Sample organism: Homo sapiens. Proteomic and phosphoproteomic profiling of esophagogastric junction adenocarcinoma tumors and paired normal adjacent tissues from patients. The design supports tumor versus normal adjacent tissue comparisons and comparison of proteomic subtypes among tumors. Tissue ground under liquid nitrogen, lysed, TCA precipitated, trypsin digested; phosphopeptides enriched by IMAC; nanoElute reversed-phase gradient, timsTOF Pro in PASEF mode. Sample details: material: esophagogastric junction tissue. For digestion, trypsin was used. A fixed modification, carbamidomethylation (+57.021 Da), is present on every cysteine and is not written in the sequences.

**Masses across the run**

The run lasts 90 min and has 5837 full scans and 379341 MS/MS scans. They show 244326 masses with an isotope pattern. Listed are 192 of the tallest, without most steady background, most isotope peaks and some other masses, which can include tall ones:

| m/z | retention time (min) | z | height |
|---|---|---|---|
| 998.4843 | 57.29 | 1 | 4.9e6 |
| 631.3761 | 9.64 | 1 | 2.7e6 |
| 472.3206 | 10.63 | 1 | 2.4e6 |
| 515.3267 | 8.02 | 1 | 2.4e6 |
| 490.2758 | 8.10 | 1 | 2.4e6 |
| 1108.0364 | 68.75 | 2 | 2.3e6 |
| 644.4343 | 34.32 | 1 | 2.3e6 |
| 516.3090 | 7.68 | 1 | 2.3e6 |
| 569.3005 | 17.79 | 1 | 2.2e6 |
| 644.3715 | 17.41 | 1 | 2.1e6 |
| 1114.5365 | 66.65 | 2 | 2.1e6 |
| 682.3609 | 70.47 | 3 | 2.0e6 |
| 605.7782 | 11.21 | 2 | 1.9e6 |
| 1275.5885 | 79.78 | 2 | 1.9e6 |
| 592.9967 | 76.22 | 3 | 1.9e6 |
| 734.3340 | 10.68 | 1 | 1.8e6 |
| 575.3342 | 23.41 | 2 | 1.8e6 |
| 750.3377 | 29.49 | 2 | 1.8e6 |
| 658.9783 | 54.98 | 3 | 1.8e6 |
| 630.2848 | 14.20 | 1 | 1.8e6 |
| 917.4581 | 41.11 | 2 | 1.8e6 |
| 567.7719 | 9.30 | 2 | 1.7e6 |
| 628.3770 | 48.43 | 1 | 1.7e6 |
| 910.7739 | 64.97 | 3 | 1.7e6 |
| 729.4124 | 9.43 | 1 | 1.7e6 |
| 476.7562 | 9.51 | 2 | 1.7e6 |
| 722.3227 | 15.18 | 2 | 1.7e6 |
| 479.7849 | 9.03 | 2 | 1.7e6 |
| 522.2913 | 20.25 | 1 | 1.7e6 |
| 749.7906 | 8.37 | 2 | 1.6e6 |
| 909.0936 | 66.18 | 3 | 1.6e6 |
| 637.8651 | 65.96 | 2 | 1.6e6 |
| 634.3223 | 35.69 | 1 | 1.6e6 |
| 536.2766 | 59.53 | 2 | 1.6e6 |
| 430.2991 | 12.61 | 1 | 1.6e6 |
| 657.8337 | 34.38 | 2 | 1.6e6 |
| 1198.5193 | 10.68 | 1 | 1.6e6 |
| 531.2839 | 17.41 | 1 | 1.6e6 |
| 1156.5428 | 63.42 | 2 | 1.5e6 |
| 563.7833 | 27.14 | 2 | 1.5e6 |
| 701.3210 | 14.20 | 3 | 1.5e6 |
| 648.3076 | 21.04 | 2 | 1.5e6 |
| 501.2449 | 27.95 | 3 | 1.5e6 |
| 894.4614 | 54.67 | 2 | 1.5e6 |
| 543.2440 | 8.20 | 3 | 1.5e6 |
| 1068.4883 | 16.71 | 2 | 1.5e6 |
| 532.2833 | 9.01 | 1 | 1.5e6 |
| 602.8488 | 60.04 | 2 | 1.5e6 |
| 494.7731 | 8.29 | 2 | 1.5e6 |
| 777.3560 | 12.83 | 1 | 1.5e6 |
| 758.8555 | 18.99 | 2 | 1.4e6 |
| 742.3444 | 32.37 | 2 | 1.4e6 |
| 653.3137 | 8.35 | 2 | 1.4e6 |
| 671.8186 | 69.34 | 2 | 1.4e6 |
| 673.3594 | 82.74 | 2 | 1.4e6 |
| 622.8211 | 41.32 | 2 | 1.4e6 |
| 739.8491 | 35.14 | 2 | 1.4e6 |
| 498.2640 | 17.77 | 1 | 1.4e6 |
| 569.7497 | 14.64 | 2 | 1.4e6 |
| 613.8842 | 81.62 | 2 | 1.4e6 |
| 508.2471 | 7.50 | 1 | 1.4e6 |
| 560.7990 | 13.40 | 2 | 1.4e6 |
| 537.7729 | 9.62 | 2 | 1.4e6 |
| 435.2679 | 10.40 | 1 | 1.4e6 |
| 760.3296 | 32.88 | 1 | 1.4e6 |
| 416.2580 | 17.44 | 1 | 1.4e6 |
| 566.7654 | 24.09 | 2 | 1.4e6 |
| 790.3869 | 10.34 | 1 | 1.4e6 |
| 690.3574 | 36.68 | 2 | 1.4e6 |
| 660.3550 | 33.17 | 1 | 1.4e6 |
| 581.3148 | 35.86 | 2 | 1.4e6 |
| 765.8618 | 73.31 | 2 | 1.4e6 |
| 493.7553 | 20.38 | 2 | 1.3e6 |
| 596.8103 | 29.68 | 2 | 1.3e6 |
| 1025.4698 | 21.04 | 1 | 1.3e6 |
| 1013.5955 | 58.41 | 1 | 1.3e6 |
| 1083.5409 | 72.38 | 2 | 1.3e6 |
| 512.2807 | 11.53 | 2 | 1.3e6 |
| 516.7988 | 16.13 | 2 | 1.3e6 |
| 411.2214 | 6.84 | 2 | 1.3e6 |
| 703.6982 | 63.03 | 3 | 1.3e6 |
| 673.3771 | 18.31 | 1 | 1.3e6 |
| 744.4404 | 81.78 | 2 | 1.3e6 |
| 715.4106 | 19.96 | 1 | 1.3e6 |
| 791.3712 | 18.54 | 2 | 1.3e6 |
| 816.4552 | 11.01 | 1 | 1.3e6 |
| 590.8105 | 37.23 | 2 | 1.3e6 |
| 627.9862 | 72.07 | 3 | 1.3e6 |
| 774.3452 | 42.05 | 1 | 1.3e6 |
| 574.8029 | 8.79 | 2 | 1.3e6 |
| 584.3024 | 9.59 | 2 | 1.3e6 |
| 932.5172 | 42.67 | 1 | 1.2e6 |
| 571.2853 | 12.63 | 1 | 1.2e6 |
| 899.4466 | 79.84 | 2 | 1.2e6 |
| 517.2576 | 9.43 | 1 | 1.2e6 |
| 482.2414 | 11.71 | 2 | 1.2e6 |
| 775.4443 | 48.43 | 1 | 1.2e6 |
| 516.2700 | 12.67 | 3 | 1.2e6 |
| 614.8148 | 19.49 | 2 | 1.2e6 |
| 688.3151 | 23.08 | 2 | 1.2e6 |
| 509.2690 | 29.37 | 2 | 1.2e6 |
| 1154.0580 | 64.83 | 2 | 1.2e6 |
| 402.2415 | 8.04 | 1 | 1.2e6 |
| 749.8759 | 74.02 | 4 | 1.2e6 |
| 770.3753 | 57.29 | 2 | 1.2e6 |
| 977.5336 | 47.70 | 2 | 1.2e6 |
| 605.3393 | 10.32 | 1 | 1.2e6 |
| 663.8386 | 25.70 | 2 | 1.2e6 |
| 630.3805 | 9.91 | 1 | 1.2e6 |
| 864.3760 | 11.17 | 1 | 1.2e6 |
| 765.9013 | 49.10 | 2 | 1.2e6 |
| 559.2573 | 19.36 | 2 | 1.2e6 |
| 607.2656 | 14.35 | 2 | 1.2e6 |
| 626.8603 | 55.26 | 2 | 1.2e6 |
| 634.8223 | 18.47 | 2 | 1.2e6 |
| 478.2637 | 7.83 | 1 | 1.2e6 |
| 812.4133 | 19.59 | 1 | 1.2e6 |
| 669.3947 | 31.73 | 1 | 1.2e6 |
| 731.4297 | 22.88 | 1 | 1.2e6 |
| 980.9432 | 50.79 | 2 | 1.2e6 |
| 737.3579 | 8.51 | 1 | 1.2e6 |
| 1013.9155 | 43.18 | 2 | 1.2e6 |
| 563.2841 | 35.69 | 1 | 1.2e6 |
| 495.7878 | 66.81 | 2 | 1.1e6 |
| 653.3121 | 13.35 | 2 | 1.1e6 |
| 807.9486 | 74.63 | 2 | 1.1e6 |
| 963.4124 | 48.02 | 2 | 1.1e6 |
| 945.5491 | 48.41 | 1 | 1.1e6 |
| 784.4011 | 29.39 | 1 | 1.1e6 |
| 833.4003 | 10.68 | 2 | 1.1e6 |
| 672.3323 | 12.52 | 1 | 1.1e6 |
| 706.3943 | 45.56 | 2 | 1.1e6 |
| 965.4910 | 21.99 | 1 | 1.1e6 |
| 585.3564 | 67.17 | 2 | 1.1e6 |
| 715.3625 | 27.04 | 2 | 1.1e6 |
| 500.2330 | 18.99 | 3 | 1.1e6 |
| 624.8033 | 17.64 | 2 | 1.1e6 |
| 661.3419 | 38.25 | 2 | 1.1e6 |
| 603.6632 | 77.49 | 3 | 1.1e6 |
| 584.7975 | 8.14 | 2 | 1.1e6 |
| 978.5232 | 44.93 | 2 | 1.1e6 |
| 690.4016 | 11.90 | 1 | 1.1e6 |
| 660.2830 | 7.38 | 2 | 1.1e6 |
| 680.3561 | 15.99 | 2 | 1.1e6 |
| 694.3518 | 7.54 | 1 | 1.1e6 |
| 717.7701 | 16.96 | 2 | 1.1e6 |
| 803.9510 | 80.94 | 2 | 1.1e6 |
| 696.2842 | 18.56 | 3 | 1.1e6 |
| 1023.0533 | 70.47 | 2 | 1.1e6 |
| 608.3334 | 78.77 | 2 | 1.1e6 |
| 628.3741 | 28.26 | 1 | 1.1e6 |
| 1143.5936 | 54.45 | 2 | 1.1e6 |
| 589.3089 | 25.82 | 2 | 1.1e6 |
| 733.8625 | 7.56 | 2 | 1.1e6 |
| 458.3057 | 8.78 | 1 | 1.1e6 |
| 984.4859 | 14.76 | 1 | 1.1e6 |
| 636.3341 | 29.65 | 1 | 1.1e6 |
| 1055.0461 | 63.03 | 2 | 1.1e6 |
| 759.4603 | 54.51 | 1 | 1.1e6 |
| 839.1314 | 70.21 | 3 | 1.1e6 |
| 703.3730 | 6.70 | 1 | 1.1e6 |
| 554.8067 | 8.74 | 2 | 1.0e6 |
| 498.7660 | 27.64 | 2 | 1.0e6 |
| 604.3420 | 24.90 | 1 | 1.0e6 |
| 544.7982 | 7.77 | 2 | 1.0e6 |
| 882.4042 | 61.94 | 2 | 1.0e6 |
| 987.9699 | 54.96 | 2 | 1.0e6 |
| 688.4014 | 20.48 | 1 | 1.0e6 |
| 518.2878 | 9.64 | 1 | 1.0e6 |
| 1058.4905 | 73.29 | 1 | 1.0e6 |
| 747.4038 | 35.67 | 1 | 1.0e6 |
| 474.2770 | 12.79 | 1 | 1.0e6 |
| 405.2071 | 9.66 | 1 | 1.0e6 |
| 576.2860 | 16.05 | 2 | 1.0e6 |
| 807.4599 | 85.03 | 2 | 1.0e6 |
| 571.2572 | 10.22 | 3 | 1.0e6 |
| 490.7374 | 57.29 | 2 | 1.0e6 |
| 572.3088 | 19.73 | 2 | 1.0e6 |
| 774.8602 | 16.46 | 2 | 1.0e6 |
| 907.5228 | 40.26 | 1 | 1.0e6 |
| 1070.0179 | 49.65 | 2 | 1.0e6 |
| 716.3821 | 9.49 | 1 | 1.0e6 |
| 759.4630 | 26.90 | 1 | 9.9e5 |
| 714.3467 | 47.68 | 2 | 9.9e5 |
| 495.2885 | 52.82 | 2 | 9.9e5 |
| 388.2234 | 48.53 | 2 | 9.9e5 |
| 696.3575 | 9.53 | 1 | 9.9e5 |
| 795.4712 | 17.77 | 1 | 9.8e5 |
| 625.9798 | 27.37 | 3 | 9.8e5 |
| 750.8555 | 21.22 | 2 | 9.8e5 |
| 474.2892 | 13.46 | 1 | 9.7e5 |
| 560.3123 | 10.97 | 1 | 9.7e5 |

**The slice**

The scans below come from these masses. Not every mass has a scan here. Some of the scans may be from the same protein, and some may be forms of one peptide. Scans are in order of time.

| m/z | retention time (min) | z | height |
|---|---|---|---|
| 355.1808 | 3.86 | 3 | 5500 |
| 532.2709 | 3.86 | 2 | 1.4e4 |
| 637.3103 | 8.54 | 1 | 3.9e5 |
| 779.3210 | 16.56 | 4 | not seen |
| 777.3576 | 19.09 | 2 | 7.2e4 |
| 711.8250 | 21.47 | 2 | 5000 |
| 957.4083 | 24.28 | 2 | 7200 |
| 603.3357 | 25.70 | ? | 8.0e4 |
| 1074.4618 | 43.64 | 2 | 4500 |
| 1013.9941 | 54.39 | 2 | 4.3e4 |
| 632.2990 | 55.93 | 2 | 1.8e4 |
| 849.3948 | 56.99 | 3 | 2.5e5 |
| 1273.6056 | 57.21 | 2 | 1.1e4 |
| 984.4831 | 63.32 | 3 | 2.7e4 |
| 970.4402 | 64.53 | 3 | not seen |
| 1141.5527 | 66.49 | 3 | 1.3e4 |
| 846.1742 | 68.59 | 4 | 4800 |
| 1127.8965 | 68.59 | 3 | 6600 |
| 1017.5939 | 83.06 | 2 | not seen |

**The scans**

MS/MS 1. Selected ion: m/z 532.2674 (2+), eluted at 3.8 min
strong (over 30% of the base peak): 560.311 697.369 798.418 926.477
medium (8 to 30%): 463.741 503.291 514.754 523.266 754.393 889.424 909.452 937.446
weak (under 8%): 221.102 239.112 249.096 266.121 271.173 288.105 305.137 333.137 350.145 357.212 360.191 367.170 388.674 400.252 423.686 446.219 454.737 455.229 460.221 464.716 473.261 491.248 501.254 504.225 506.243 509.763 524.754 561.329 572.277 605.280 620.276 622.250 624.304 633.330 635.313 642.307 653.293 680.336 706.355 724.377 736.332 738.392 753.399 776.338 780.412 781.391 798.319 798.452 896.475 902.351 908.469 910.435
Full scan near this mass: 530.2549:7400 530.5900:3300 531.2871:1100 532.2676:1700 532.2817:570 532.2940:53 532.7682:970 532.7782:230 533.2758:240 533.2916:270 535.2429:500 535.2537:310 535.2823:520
Interpreted peaks:
- y4, 503.291
- y5, 560.311
- y6, 697.369
- y7, 798.418
- y8, 926.477
- y8^2, 463.741
- b2, 266.121
- b3, 367.170
- b4, 504.225
- b7, 776.338
- b7^2, 388.674
- b8, 889.424
- y2-NH3, 271.173
- y6-NH3, 680.336
- y7-H2O, 780.412
- y7-NH3, 781.391
- y8-H2O, 908.469
- y8-NH3, 909.452
- y8-H2O^2, 454.737
- y8-NH3^2, 455.229
- b2-NH3, 249.096
- b3-NH3, 350.145
- precursor-H2O^2, 523.266
- int. TH-H2O, 221.102
- int. TH, 239.112
Best match: HQTHGSQLR
Confidence: very high, 99%
Protein: Basement membrane-specific heparan sulfate proteoglycan core protein (HSPG2, P98160)

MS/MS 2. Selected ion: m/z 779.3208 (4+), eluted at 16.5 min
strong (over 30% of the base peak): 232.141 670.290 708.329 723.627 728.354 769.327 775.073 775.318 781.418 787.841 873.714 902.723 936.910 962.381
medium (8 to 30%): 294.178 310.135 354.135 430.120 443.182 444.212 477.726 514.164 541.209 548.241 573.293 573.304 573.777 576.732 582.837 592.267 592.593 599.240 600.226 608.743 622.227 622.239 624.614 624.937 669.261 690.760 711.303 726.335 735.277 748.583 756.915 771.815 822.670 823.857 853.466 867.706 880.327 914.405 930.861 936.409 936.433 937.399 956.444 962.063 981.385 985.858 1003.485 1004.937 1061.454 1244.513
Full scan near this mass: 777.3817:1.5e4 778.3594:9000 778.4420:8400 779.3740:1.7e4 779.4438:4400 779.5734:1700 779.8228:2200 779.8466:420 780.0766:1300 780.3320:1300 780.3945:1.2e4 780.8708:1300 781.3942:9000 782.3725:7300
Interpreted peaks:
- y2, 232.141
- y4, 444.212
- y14^2, 787.841
- y16^3, 592.267
- y17^2, 936.409
- y17^3, 624.614
- y18^2, 1004.937
- y18^3, 670.290
- y19^3, 723.627
- y20^3, 769.327
- y23^3, 867.706
- b4, 514.164
- b10^2, 622.239
- b12^2, 735.277
- y8-NH3, 956.444
- precursor-NH3^4, 775.073
- int. LHCH, 548.241
- precursor-NH3^4+i, 775.318
Best match: CEHSQ[-17.0265]ALHCHPEACGPDATCVNRPDGR
Confidence: very low, 35%
Could also be: none of these (moderate, 65%)
Protein: Basement membrane-specific heparan sulfate proteoglycan core protein (HSPG2, P98160), if the peptide is right

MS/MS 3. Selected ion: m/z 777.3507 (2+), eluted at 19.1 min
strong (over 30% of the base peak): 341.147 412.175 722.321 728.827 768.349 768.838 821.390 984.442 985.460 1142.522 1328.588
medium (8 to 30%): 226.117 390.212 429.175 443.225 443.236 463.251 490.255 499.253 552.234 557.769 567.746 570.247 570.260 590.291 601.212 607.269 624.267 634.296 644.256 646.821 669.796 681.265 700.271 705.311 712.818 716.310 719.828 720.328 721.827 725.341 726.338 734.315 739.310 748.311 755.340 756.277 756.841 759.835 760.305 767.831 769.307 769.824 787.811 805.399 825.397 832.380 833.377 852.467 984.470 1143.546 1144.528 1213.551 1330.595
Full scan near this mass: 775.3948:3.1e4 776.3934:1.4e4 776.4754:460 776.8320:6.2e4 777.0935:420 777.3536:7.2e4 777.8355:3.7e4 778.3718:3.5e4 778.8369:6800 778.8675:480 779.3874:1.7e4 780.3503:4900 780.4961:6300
Interpreted peaks:
- y3, 390.212
- y6, 722.321
- y7, 821.390
- y8, 984.470
- y10, 1142.522
- y11, 1213.551
- y12, 1328.588
- y13^2, 728.827
- b2, 226.117
- b3, 341.147
- b4, 412.175
- b6, 570.247
- b8, 832.380
- y4-H2O, 443.236
- y13-H2O^2, 719.828
- b6-H2O, 552.234
- precursor-H2O^2, 768.349
- precursor-NH3^2, 768.838
- y13-H2O^2+i, 720.328
Best match: PQDAGTYVCTATNR
Confidence: very high, 99%
Protein: Basement membrane-specific heparan sulfate proteoglycan core protein (HSPG2, P98160)

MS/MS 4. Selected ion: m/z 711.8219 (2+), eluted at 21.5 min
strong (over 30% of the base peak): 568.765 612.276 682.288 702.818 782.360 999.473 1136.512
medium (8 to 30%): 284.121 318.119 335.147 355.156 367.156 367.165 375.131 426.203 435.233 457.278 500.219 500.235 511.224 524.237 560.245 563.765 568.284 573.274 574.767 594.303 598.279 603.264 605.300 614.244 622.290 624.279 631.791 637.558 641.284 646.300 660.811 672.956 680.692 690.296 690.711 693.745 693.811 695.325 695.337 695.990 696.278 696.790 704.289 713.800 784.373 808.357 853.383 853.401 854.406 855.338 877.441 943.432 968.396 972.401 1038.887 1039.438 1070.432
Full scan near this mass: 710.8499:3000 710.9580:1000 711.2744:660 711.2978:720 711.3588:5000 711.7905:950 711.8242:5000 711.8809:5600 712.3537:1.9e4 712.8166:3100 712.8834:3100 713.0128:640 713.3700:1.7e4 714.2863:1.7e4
Interpreted peaks:
- y2, 335.147
- y6, 782.360
- y7, 853.401
- y10, 1136.512
- y10^2, 568.765
- y11^2, 612.276
- b7, 641.284
- y2-NH3, 318.119
- y9-H2O^2, 511.224
- y10-NH3^2, 560.245
- y11-H2O^2, 603.264
- b4-NH3, 367.165
- b9-H2O, 808.357
- b10-NH3, 972.401
- precursor-H2O^2, 702.818
- int. PAD, 284.121
Best match: QASPADAGQYVCR
Confidence: moderate, 70%
Could also be: none of these (very low, 30%)
Protein: Basement membrane-specific heparan sulfate proteoglycan core protein (HSPG2, P98160), if the peptide is right

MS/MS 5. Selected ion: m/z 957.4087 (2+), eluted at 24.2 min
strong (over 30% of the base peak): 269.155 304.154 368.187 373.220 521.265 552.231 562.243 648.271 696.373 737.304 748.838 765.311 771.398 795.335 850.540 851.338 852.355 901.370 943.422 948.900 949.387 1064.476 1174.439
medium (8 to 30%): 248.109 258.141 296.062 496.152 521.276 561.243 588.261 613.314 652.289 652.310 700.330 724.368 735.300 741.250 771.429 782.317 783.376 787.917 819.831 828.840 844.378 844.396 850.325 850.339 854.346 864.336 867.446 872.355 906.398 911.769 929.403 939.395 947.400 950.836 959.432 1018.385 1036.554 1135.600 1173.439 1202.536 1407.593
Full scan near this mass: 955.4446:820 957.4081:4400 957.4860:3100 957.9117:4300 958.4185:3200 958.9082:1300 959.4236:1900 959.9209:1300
Interpreted peaks:
- y4, 561.243
- y5, 648.271
- y6, 735.300
- y7, 850.339
- y9, 1173.439
- y14^2, 828.840
- y15^2, 872.355
- b3, 258.141
- b10, 1064.476
- y14-H2O^2, 819.831
- b4-H2O, 368.187
- b8-NH3, 724.368
- precursor-NH3^2, 948.900
Best match: LGSQGIGQCYDSSPCER
Confidence: moderate, 70%
Could also be: none of these (very low, 30%)
Protein: Basement membrane-specific heparan sulfate proteoglycan core protein (HSPG2, P98160), if the peptide is right

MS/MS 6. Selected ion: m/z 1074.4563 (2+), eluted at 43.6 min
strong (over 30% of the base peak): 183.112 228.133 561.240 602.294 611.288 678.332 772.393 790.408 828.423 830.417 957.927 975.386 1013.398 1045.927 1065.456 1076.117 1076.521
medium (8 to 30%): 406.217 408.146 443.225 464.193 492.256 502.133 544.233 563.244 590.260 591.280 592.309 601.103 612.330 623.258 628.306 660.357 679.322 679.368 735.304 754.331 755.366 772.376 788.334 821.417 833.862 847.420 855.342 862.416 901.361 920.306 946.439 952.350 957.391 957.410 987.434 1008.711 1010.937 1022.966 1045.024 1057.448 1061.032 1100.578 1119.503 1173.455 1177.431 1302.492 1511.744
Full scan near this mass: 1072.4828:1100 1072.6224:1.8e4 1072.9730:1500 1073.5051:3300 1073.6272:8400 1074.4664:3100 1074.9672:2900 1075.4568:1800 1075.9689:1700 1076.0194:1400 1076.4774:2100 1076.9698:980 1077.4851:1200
Interpreted peaks:
- y3, 464.193
- y4, 561.240
- y6, 735.304
- y8, 1013.398
- y17^2, 957.410
- b8, 790.408
- b9, 847.420
- b6-H2O, 602.294
- b8-H2O, 772.393
- precursor-H2O^2, 1065.456
- int. GIG, 228.133
Best match: SFLGSQGIGQCYDSSPCER
Confidence: low, 60%
Could also be: none of these (low, 40%)
Protein: Basement membrane-specific heparan sulfate proteoglycan core protein (HSPG2, P98160), if the peptide is right

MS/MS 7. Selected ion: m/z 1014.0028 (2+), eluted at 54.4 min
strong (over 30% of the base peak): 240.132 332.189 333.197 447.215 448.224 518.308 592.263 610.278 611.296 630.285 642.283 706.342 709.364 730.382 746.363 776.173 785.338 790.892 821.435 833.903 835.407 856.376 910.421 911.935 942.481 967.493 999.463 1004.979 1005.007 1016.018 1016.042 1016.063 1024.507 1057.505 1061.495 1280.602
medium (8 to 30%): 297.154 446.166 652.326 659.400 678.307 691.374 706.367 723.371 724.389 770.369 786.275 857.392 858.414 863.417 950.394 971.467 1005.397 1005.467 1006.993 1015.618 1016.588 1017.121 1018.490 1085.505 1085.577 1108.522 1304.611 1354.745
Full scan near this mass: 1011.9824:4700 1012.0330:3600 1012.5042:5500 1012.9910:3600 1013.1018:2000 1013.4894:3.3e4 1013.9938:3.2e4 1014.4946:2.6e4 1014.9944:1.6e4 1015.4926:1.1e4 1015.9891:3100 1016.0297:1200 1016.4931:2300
Interpreted peaks:
- y3, 332.189
- y4, 447.215
- y5, 610.278
- y6, 723.371
- y8, 967.493
- y9, 1024.507
- b4, 518.308
- b6, 730.382
- b12, 1304.611
- b13^2, 709.364
- b14^2, 790.892
- y6-NH3, 706.342
- y12-NH3, 1280.602
- precursor-H2O^2, 1005.007
- precursor-NH3^2, 1005.467
Best match: ITFRPDSADGMLLYN[+0.9840]GQK
Confidence: moderate, 70%
Could also be: none of these (very low, 30%)
Protein: Basement membrane-specific heparan sulfate proteoglycan core protein (HSPG2, P98160), if the peptide is right

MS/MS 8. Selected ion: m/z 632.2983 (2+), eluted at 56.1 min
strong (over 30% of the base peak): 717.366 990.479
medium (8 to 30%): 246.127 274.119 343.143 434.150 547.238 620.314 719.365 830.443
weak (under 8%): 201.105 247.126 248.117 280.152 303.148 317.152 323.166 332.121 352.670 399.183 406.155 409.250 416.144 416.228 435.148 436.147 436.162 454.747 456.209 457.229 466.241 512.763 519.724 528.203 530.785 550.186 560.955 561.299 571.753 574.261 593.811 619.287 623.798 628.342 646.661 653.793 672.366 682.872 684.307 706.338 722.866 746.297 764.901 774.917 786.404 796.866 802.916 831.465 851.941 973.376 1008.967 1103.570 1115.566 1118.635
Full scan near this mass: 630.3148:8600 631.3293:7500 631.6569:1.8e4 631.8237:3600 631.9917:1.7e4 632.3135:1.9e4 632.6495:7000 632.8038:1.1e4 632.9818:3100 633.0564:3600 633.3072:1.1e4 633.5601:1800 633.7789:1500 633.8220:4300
Interpreted peaks:
- y4, 416.228
- y6, 620.314
- y7, 717.366
- y8, 830.443
- y9, 990.479
- y10, 1103.570
- b2, 274.119
- b3, 434.150
- b4, 547.238
- b3-H2O, 416.144
- a2, 246.127
- a3, 406.155
- precursor-NH3^2, 623.798
Best match: CLCLPGFSGPR
Confidence: very high, 99%
Protein: Basement membrane-specific heparan sulfate proteoglycan core protein (HSPG2, P98160)

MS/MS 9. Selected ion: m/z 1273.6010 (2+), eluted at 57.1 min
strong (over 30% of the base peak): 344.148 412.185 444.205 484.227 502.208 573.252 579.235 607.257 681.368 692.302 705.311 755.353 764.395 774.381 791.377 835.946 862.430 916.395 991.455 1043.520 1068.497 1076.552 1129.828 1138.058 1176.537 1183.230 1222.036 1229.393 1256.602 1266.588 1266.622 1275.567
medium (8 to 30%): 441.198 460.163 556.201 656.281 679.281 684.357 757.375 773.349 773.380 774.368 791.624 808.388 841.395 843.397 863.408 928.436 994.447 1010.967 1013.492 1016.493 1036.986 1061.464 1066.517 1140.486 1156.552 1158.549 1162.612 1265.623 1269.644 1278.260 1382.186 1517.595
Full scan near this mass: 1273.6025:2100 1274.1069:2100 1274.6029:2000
Interpreted peaks:
- y7, 681.368
- y8, 841.395
- y9, 928.436
- y11, 1156.552
- y12, 1269.644
- b7, 692.302
- b8, 791.377
- b9, 862.430
- b10, 991.455
- b12, 1176.537
- y20-NH3^2, 1013.492
- b6-H2O, 573.252
- b8-H2O, 773.380
- b12-H2O, 1158.549
Best match: IESSSSTVAEGQTLDLSCVVAGQAH
Confidence: high, 90%
Protein: Basement membrane-specific heparan sulfate proteoglycan core protein (HSPG2, P98160)

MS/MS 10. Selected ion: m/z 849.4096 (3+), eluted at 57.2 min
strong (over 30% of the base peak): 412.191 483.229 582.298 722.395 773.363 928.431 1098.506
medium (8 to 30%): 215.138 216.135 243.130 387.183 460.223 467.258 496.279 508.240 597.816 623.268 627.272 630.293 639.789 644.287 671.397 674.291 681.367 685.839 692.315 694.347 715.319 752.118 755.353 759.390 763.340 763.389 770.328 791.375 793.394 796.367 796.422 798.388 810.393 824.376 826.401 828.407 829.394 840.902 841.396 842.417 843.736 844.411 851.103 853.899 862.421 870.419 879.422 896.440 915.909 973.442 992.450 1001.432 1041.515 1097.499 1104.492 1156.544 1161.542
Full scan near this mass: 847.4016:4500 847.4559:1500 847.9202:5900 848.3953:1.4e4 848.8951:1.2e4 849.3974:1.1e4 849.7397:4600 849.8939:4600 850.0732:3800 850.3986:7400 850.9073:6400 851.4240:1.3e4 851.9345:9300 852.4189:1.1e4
The same neutral mass as scan 9, at another charge and at about the same time. Shared peaks include that scan's b7, b8, b9, y7, y8, y9 and y11.
Interpreted peaks:
- y4, 412.191
- y5, 483.229
- y6, 582.298
- y7, 681.367
- y8, 841.396
- y9, 928.431
- y10, 1041.515
- y11, 1156.544
- y13^2, 685.839
- b2, 243.130
- b7, 692.315
- b8, 791.375
- b9, 862.421
- y8-NH3, 824.376
- b7-H2O, 674.291
- b8-H2O, 773.363
- b9-H2O, 844.411
- b10-H2O, 973.442
- a2, 215.138
- precursor-NH3^3, 843.736
- int. LSCV, 460.223
Best match: IESSSSTVAEGQTLDLSCVVAGQAH
Confidence: very high, 99%
Protein: Basement membrane-specific heparan sulfate proteoglycan core protein (HSPG2, P98160)

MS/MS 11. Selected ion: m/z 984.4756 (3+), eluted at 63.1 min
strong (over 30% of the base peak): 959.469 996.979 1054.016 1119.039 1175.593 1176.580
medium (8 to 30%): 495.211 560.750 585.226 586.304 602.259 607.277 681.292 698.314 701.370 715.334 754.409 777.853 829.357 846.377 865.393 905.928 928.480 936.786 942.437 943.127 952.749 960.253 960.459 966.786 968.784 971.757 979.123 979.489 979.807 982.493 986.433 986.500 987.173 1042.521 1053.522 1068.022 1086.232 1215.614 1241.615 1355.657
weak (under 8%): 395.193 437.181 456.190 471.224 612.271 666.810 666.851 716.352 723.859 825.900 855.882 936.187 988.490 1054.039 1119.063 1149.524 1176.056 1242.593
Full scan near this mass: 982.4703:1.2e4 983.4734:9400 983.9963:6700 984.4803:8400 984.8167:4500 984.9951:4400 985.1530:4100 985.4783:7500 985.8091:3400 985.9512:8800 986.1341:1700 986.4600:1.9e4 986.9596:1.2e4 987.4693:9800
Interpreted peaks:
- y11^2, 607.277
- y18^2, 996.979
- y19^2, 1053.522
- y20^2, 1119.039
- y21^2, 1175.593
- b4, 471.224
- b5, 602.259
- b6, 715.334
- b7, 846.377
- b8, 959.469
- b5-NH3, 585.226
- b6-NH3, 698.314
- b7-NH3, 829.357
- b8-NH3, 942.437
- y19^2+i, 1054.016
Best match: LENNMLMLPSVRPQDAGTYVCTATNR
Confidence: low, 60%
Could also be: none of these (low, 40%)
Protein: Basement membrane-specific heparan sulfate proteoglycan core protein (HSPG2, P98160), if the peptide is right

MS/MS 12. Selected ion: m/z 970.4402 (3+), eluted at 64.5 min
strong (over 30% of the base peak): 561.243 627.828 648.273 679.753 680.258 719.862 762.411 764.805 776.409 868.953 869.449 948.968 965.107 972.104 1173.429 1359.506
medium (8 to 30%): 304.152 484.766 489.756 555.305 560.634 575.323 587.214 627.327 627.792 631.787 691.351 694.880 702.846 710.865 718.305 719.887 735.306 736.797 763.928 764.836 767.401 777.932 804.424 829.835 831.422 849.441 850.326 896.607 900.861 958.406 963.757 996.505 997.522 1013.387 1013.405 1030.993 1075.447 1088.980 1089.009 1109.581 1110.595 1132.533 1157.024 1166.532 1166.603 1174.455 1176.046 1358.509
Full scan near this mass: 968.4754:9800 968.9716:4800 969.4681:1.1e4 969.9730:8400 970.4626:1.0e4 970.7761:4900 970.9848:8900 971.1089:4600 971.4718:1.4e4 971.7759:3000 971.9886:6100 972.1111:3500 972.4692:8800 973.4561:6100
Interpreted peaks:
- y4, 561.243
- y5, 648.273
- y6, 735.306
- y7, 850.326
- y8, 1013.405
- y9, 1173.429
- y9^2, 587.214
- y11, 1358.509
- y11^2, 679.753
- y13^2, 764.805
- y16^2, 900.861
- b6, 762.411
- b7, 849.441
- b8, 996.505
- b9, 1109.581
- b9^2, 555.305
- b10, 1166.603
- b11^2, 627.327
- b12^2, 691.351
- b13^2, 719.862
- b14^2, 776.409
- b16^2, 868.953
- b17^2, 948.968
- b7-H2O, 831.422
- b8-H2O^2, 489.756
- b13-H2O^2, 710.865
- b14-H2O^2, 767.401
- b21-NH3^2, 1166.532
- y11^2+i, 680.258
- b16^2+i, 869.449
- y11+i, 1359.506
Best match: RLDLTYSFLGSQGIGQCYDSSPCER
Confidence: very high, 99%
Protein: Basement membrane-specific heparan sulfate proteoglycan core protein (HSPG2, P98160)

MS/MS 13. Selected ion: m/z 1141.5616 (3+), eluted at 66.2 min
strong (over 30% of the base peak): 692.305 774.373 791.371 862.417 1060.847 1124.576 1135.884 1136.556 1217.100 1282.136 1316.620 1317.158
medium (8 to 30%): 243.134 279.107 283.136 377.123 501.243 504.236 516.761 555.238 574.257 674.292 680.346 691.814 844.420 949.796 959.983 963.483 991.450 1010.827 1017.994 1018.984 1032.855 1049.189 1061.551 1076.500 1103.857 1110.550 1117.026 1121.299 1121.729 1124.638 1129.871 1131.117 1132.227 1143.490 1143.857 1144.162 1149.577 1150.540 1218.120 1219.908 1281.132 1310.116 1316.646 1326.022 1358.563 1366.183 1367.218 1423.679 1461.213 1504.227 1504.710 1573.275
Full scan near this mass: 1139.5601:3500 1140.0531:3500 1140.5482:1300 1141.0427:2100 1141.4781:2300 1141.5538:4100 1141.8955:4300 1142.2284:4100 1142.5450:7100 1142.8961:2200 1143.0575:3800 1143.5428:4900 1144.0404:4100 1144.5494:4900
Compared with scan 10, this peptide measures about 876.46 Da heavier. Shared peaks include that scan's b2, b7, b8 and b9.
Interpreted peaks:
- y8^2, 516.761
- y12^2, 680.346
- y23^2, 1281.132
- y24^2, 1316.646
- y25^2, 1366.183
- y30^3, 1060.847
- y31^3, 1103.857
- b2, 243.134
- b5, 504.236
- b7, 692.305
- b8, 791.371
- b9, 862.417
- b10, 991.450
- b7-H2O, 674.292
- b9-H2O, 844.420
- precursor-NH3^3, 1135.884
- y24^2+i, 1317.158
Best match: IESSSSTVAEGQTLDLSCVVAGQAHAQVTWYK
Confidence: high, 90%
Protein: Basement membrane-specific heparan sulfate proteoglycan core protein (HSPG2, P98160)

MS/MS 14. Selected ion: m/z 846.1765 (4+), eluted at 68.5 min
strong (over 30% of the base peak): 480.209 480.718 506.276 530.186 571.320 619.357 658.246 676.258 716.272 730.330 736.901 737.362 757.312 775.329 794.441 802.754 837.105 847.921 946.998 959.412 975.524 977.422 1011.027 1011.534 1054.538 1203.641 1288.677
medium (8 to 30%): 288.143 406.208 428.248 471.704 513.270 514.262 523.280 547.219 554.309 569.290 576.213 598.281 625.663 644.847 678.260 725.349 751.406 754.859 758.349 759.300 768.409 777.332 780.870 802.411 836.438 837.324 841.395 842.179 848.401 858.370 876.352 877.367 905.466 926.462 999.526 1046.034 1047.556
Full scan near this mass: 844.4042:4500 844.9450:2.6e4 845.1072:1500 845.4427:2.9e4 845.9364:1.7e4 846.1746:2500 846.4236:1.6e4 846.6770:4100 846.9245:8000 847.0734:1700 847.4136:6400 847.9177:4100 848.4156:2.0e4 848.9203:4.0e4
Interpreted peaks:
- y4, 554.309
- y11, 1288.677
- y11^2, 644.847
- y13^2, 736.901
- y17^2, 946.998
- y19^2, 1011.027
- y20^2, 1054.538
- y23^3, 802.411
- b6, 676.258
- b7, 775.329
- b9, 977.422
- y20-NH3^2, 1046.034
- b6-H2O, 658.246
- b7-H2O, 757.312
- b8-H2O, 858.370
- b9-H2O, 959.412
- y19^2+i, 1011.534
Best match: CEEGVTVTTPSLSGAGSYLALPALTNTHHELR
Confidence: high, 90%
Protein: Basement membrane-specific heparan sulfate proteoglycan core protein (HSPG2, P98160)

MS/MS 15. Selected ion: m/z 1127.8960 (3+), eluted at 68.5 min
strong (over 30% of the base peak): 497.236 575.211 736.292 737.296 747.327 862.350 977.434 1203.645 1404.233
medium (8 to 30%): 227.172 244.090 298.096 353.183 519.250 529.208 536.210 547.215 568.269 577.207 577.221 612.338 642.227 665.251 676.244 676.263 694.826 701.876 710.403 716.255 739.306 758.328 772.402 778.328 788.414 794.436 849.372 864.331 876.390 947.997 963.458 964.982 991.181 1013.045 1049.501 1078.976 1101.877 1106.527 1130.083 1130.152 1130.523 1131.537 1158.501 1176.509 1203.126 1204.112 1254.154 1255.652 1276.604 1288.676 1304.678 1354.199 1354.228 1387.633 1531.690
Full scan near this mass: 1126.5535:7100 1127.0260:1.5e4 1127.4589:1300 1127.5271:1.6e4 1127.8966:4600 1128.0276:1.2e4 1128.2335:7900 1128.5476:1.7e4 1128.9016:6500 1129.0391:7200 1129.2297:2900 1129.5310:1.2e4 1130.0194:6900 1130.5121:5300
Same neutral mass as scan 14, in a different charge state and at about the same time. Recurring here: that scan's b6, b9 and y11.
Interpreted peaks:
- y11, 1288.676
- y23^2, 1203.126
- y27^2, 1404.233
- b5, 575.211
- b6, 676.263
- b8, 876.390
- b9, 977.434
- a5, 547.215
Best match: CEEGVTVTTPSLSGAGSYLALPALTNTHHELR
Confidence: low, 60%
Could also be: none of these (low, 40%)
Protein: Basement membrane-specific heparan sulfate proteoglycan core protein (HSPG2, P98160), if the peptide is right

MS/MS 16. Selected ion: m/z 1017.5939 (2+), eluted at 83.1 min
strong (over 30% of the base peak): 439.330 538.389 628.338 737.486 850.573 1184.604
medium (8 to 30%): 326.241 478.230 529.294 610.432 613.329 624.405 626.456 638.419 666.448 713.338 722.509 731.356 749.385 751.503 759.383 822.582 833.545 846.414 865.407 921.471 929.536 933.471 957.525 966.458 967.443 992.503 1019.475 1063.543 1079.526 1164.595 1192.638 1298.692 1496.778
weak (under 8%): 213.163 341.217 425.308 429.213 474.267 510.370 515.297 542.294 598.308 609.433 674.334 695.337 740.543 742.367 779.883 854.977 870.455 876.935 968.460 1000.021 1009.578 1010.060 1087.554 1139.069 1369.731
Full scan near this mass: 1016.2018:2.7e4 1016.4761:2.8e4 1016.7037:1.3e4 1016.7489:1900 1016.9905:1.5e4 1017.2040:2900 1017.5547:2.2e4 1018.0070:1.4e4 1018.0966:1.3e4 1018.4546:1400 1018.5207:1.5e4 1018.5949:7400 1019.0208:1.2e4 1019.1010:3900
Interpreted peaks:
- y5, 628.338
- y6, 759.383
- y7, 846.414
- y9, 1087.554
- y10, 1184.604
- y13, 1496.778
- y15^2, 854.977
- b2, 213.163
- b3, 326.241
- b4, 439.330
- b5, 538.389
- b6, 666.448
- b7, 737.486
- b8, 850.573
- y6-NH3, 742.367
- b8-NH3, 833.545
- a8, 822.582
- int. LVQ, 341.217
- int. ISMP, 429.213
Best match: VLLLVQALPQISMPQEVR
Confidence: very high, 99%
Protein: Basement membrane-specific heparan sulfate proteoglycan core protein (HSPG2, P98160)

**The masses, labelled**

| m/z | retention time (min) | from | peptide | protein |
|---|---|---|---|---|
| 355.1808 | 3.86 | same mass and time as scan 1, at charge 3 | HQTHGSQLR | HSPG2 |
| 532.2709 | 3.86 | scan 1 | HQTHGSQLR | HSPG2 |
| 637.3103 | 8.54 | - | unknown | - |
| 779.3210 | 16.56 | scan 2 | CEHSQ[-17.0265]ALHCHPEACGPDATCVNRPDGR (only a guess) | HSPG2, if the peptide is right |
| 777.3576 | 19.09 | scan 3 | PQDAGTYVCTATNR | HSPG2 |
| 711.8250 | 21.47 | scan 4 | QASPADAGQYVCR (uncertain) | HSPG2, if the peptide is right |
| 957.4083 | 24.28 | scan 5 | LGSQGIGQCYDSSPCER (uncertain) | HSPG2, if the peptide is right |
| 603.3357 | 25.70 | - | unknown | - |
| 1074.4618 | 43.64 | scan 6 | SFLGSQGIGQCYDSSPCER (uncertain) | HSPG2, if the peptide is right |
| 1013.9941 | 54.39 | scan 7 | ITFRPDSADGMLLYN[+0.9840]GQK (uncertain) | HSPG2, if the peptide is right |
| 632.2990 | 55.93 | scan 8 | CLCLPGFSGPR | HSPG2 |
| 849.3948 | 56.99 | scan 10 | IESSSSTVAEGQTLDLSCVVAGQAH | HSPG2 |
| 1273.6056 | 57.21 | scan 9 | IESSSSTVAEGQTLDLSCVVAGQAH | HSPG2 |
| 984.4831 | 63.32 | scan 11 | LENNMLMLPSVRPQDAGTYVCTATNR (uncertain) | HSPG2, if the peptide is right |
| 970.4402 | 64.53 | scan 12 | RLDLTYSFLGSQGIGQCYDSSPCER | HSPG2 |
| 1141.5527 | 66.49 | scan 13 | IESSSSTVAEGQTLDLSCVVAGQAHAQVTWYK | HSPG2 |
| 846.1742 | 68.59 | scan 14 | CEEGVTVTTPSLSGAGSYLALPALTNTHHELR | HSPG2 |
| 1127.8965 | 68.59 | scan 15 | CEEGVTVTTPSLSGAGSYLALPALTNTHHELR (uncertain) | HSPG2, if the peptide is right |
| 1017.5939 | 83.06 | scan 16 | VLLLVQALPQISMPQEVR | HSPG2 |

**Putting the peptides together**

- Scans 1, 3, 8, 9, 10, 12, 13, 14 and 16: 8 peptides of Basement membrane-specific heparan sulfate proteoglycan core protein (HSPG2, P98160). These scans cover residues 2249-2280, 2969-2977, 3568-3585, 3633-3646, 3921-3952, 4086-4110 and 4164-4174 of its 4391 residues. Scans 2, 4, 5, 6, 7, 11 and 15 may belong here too.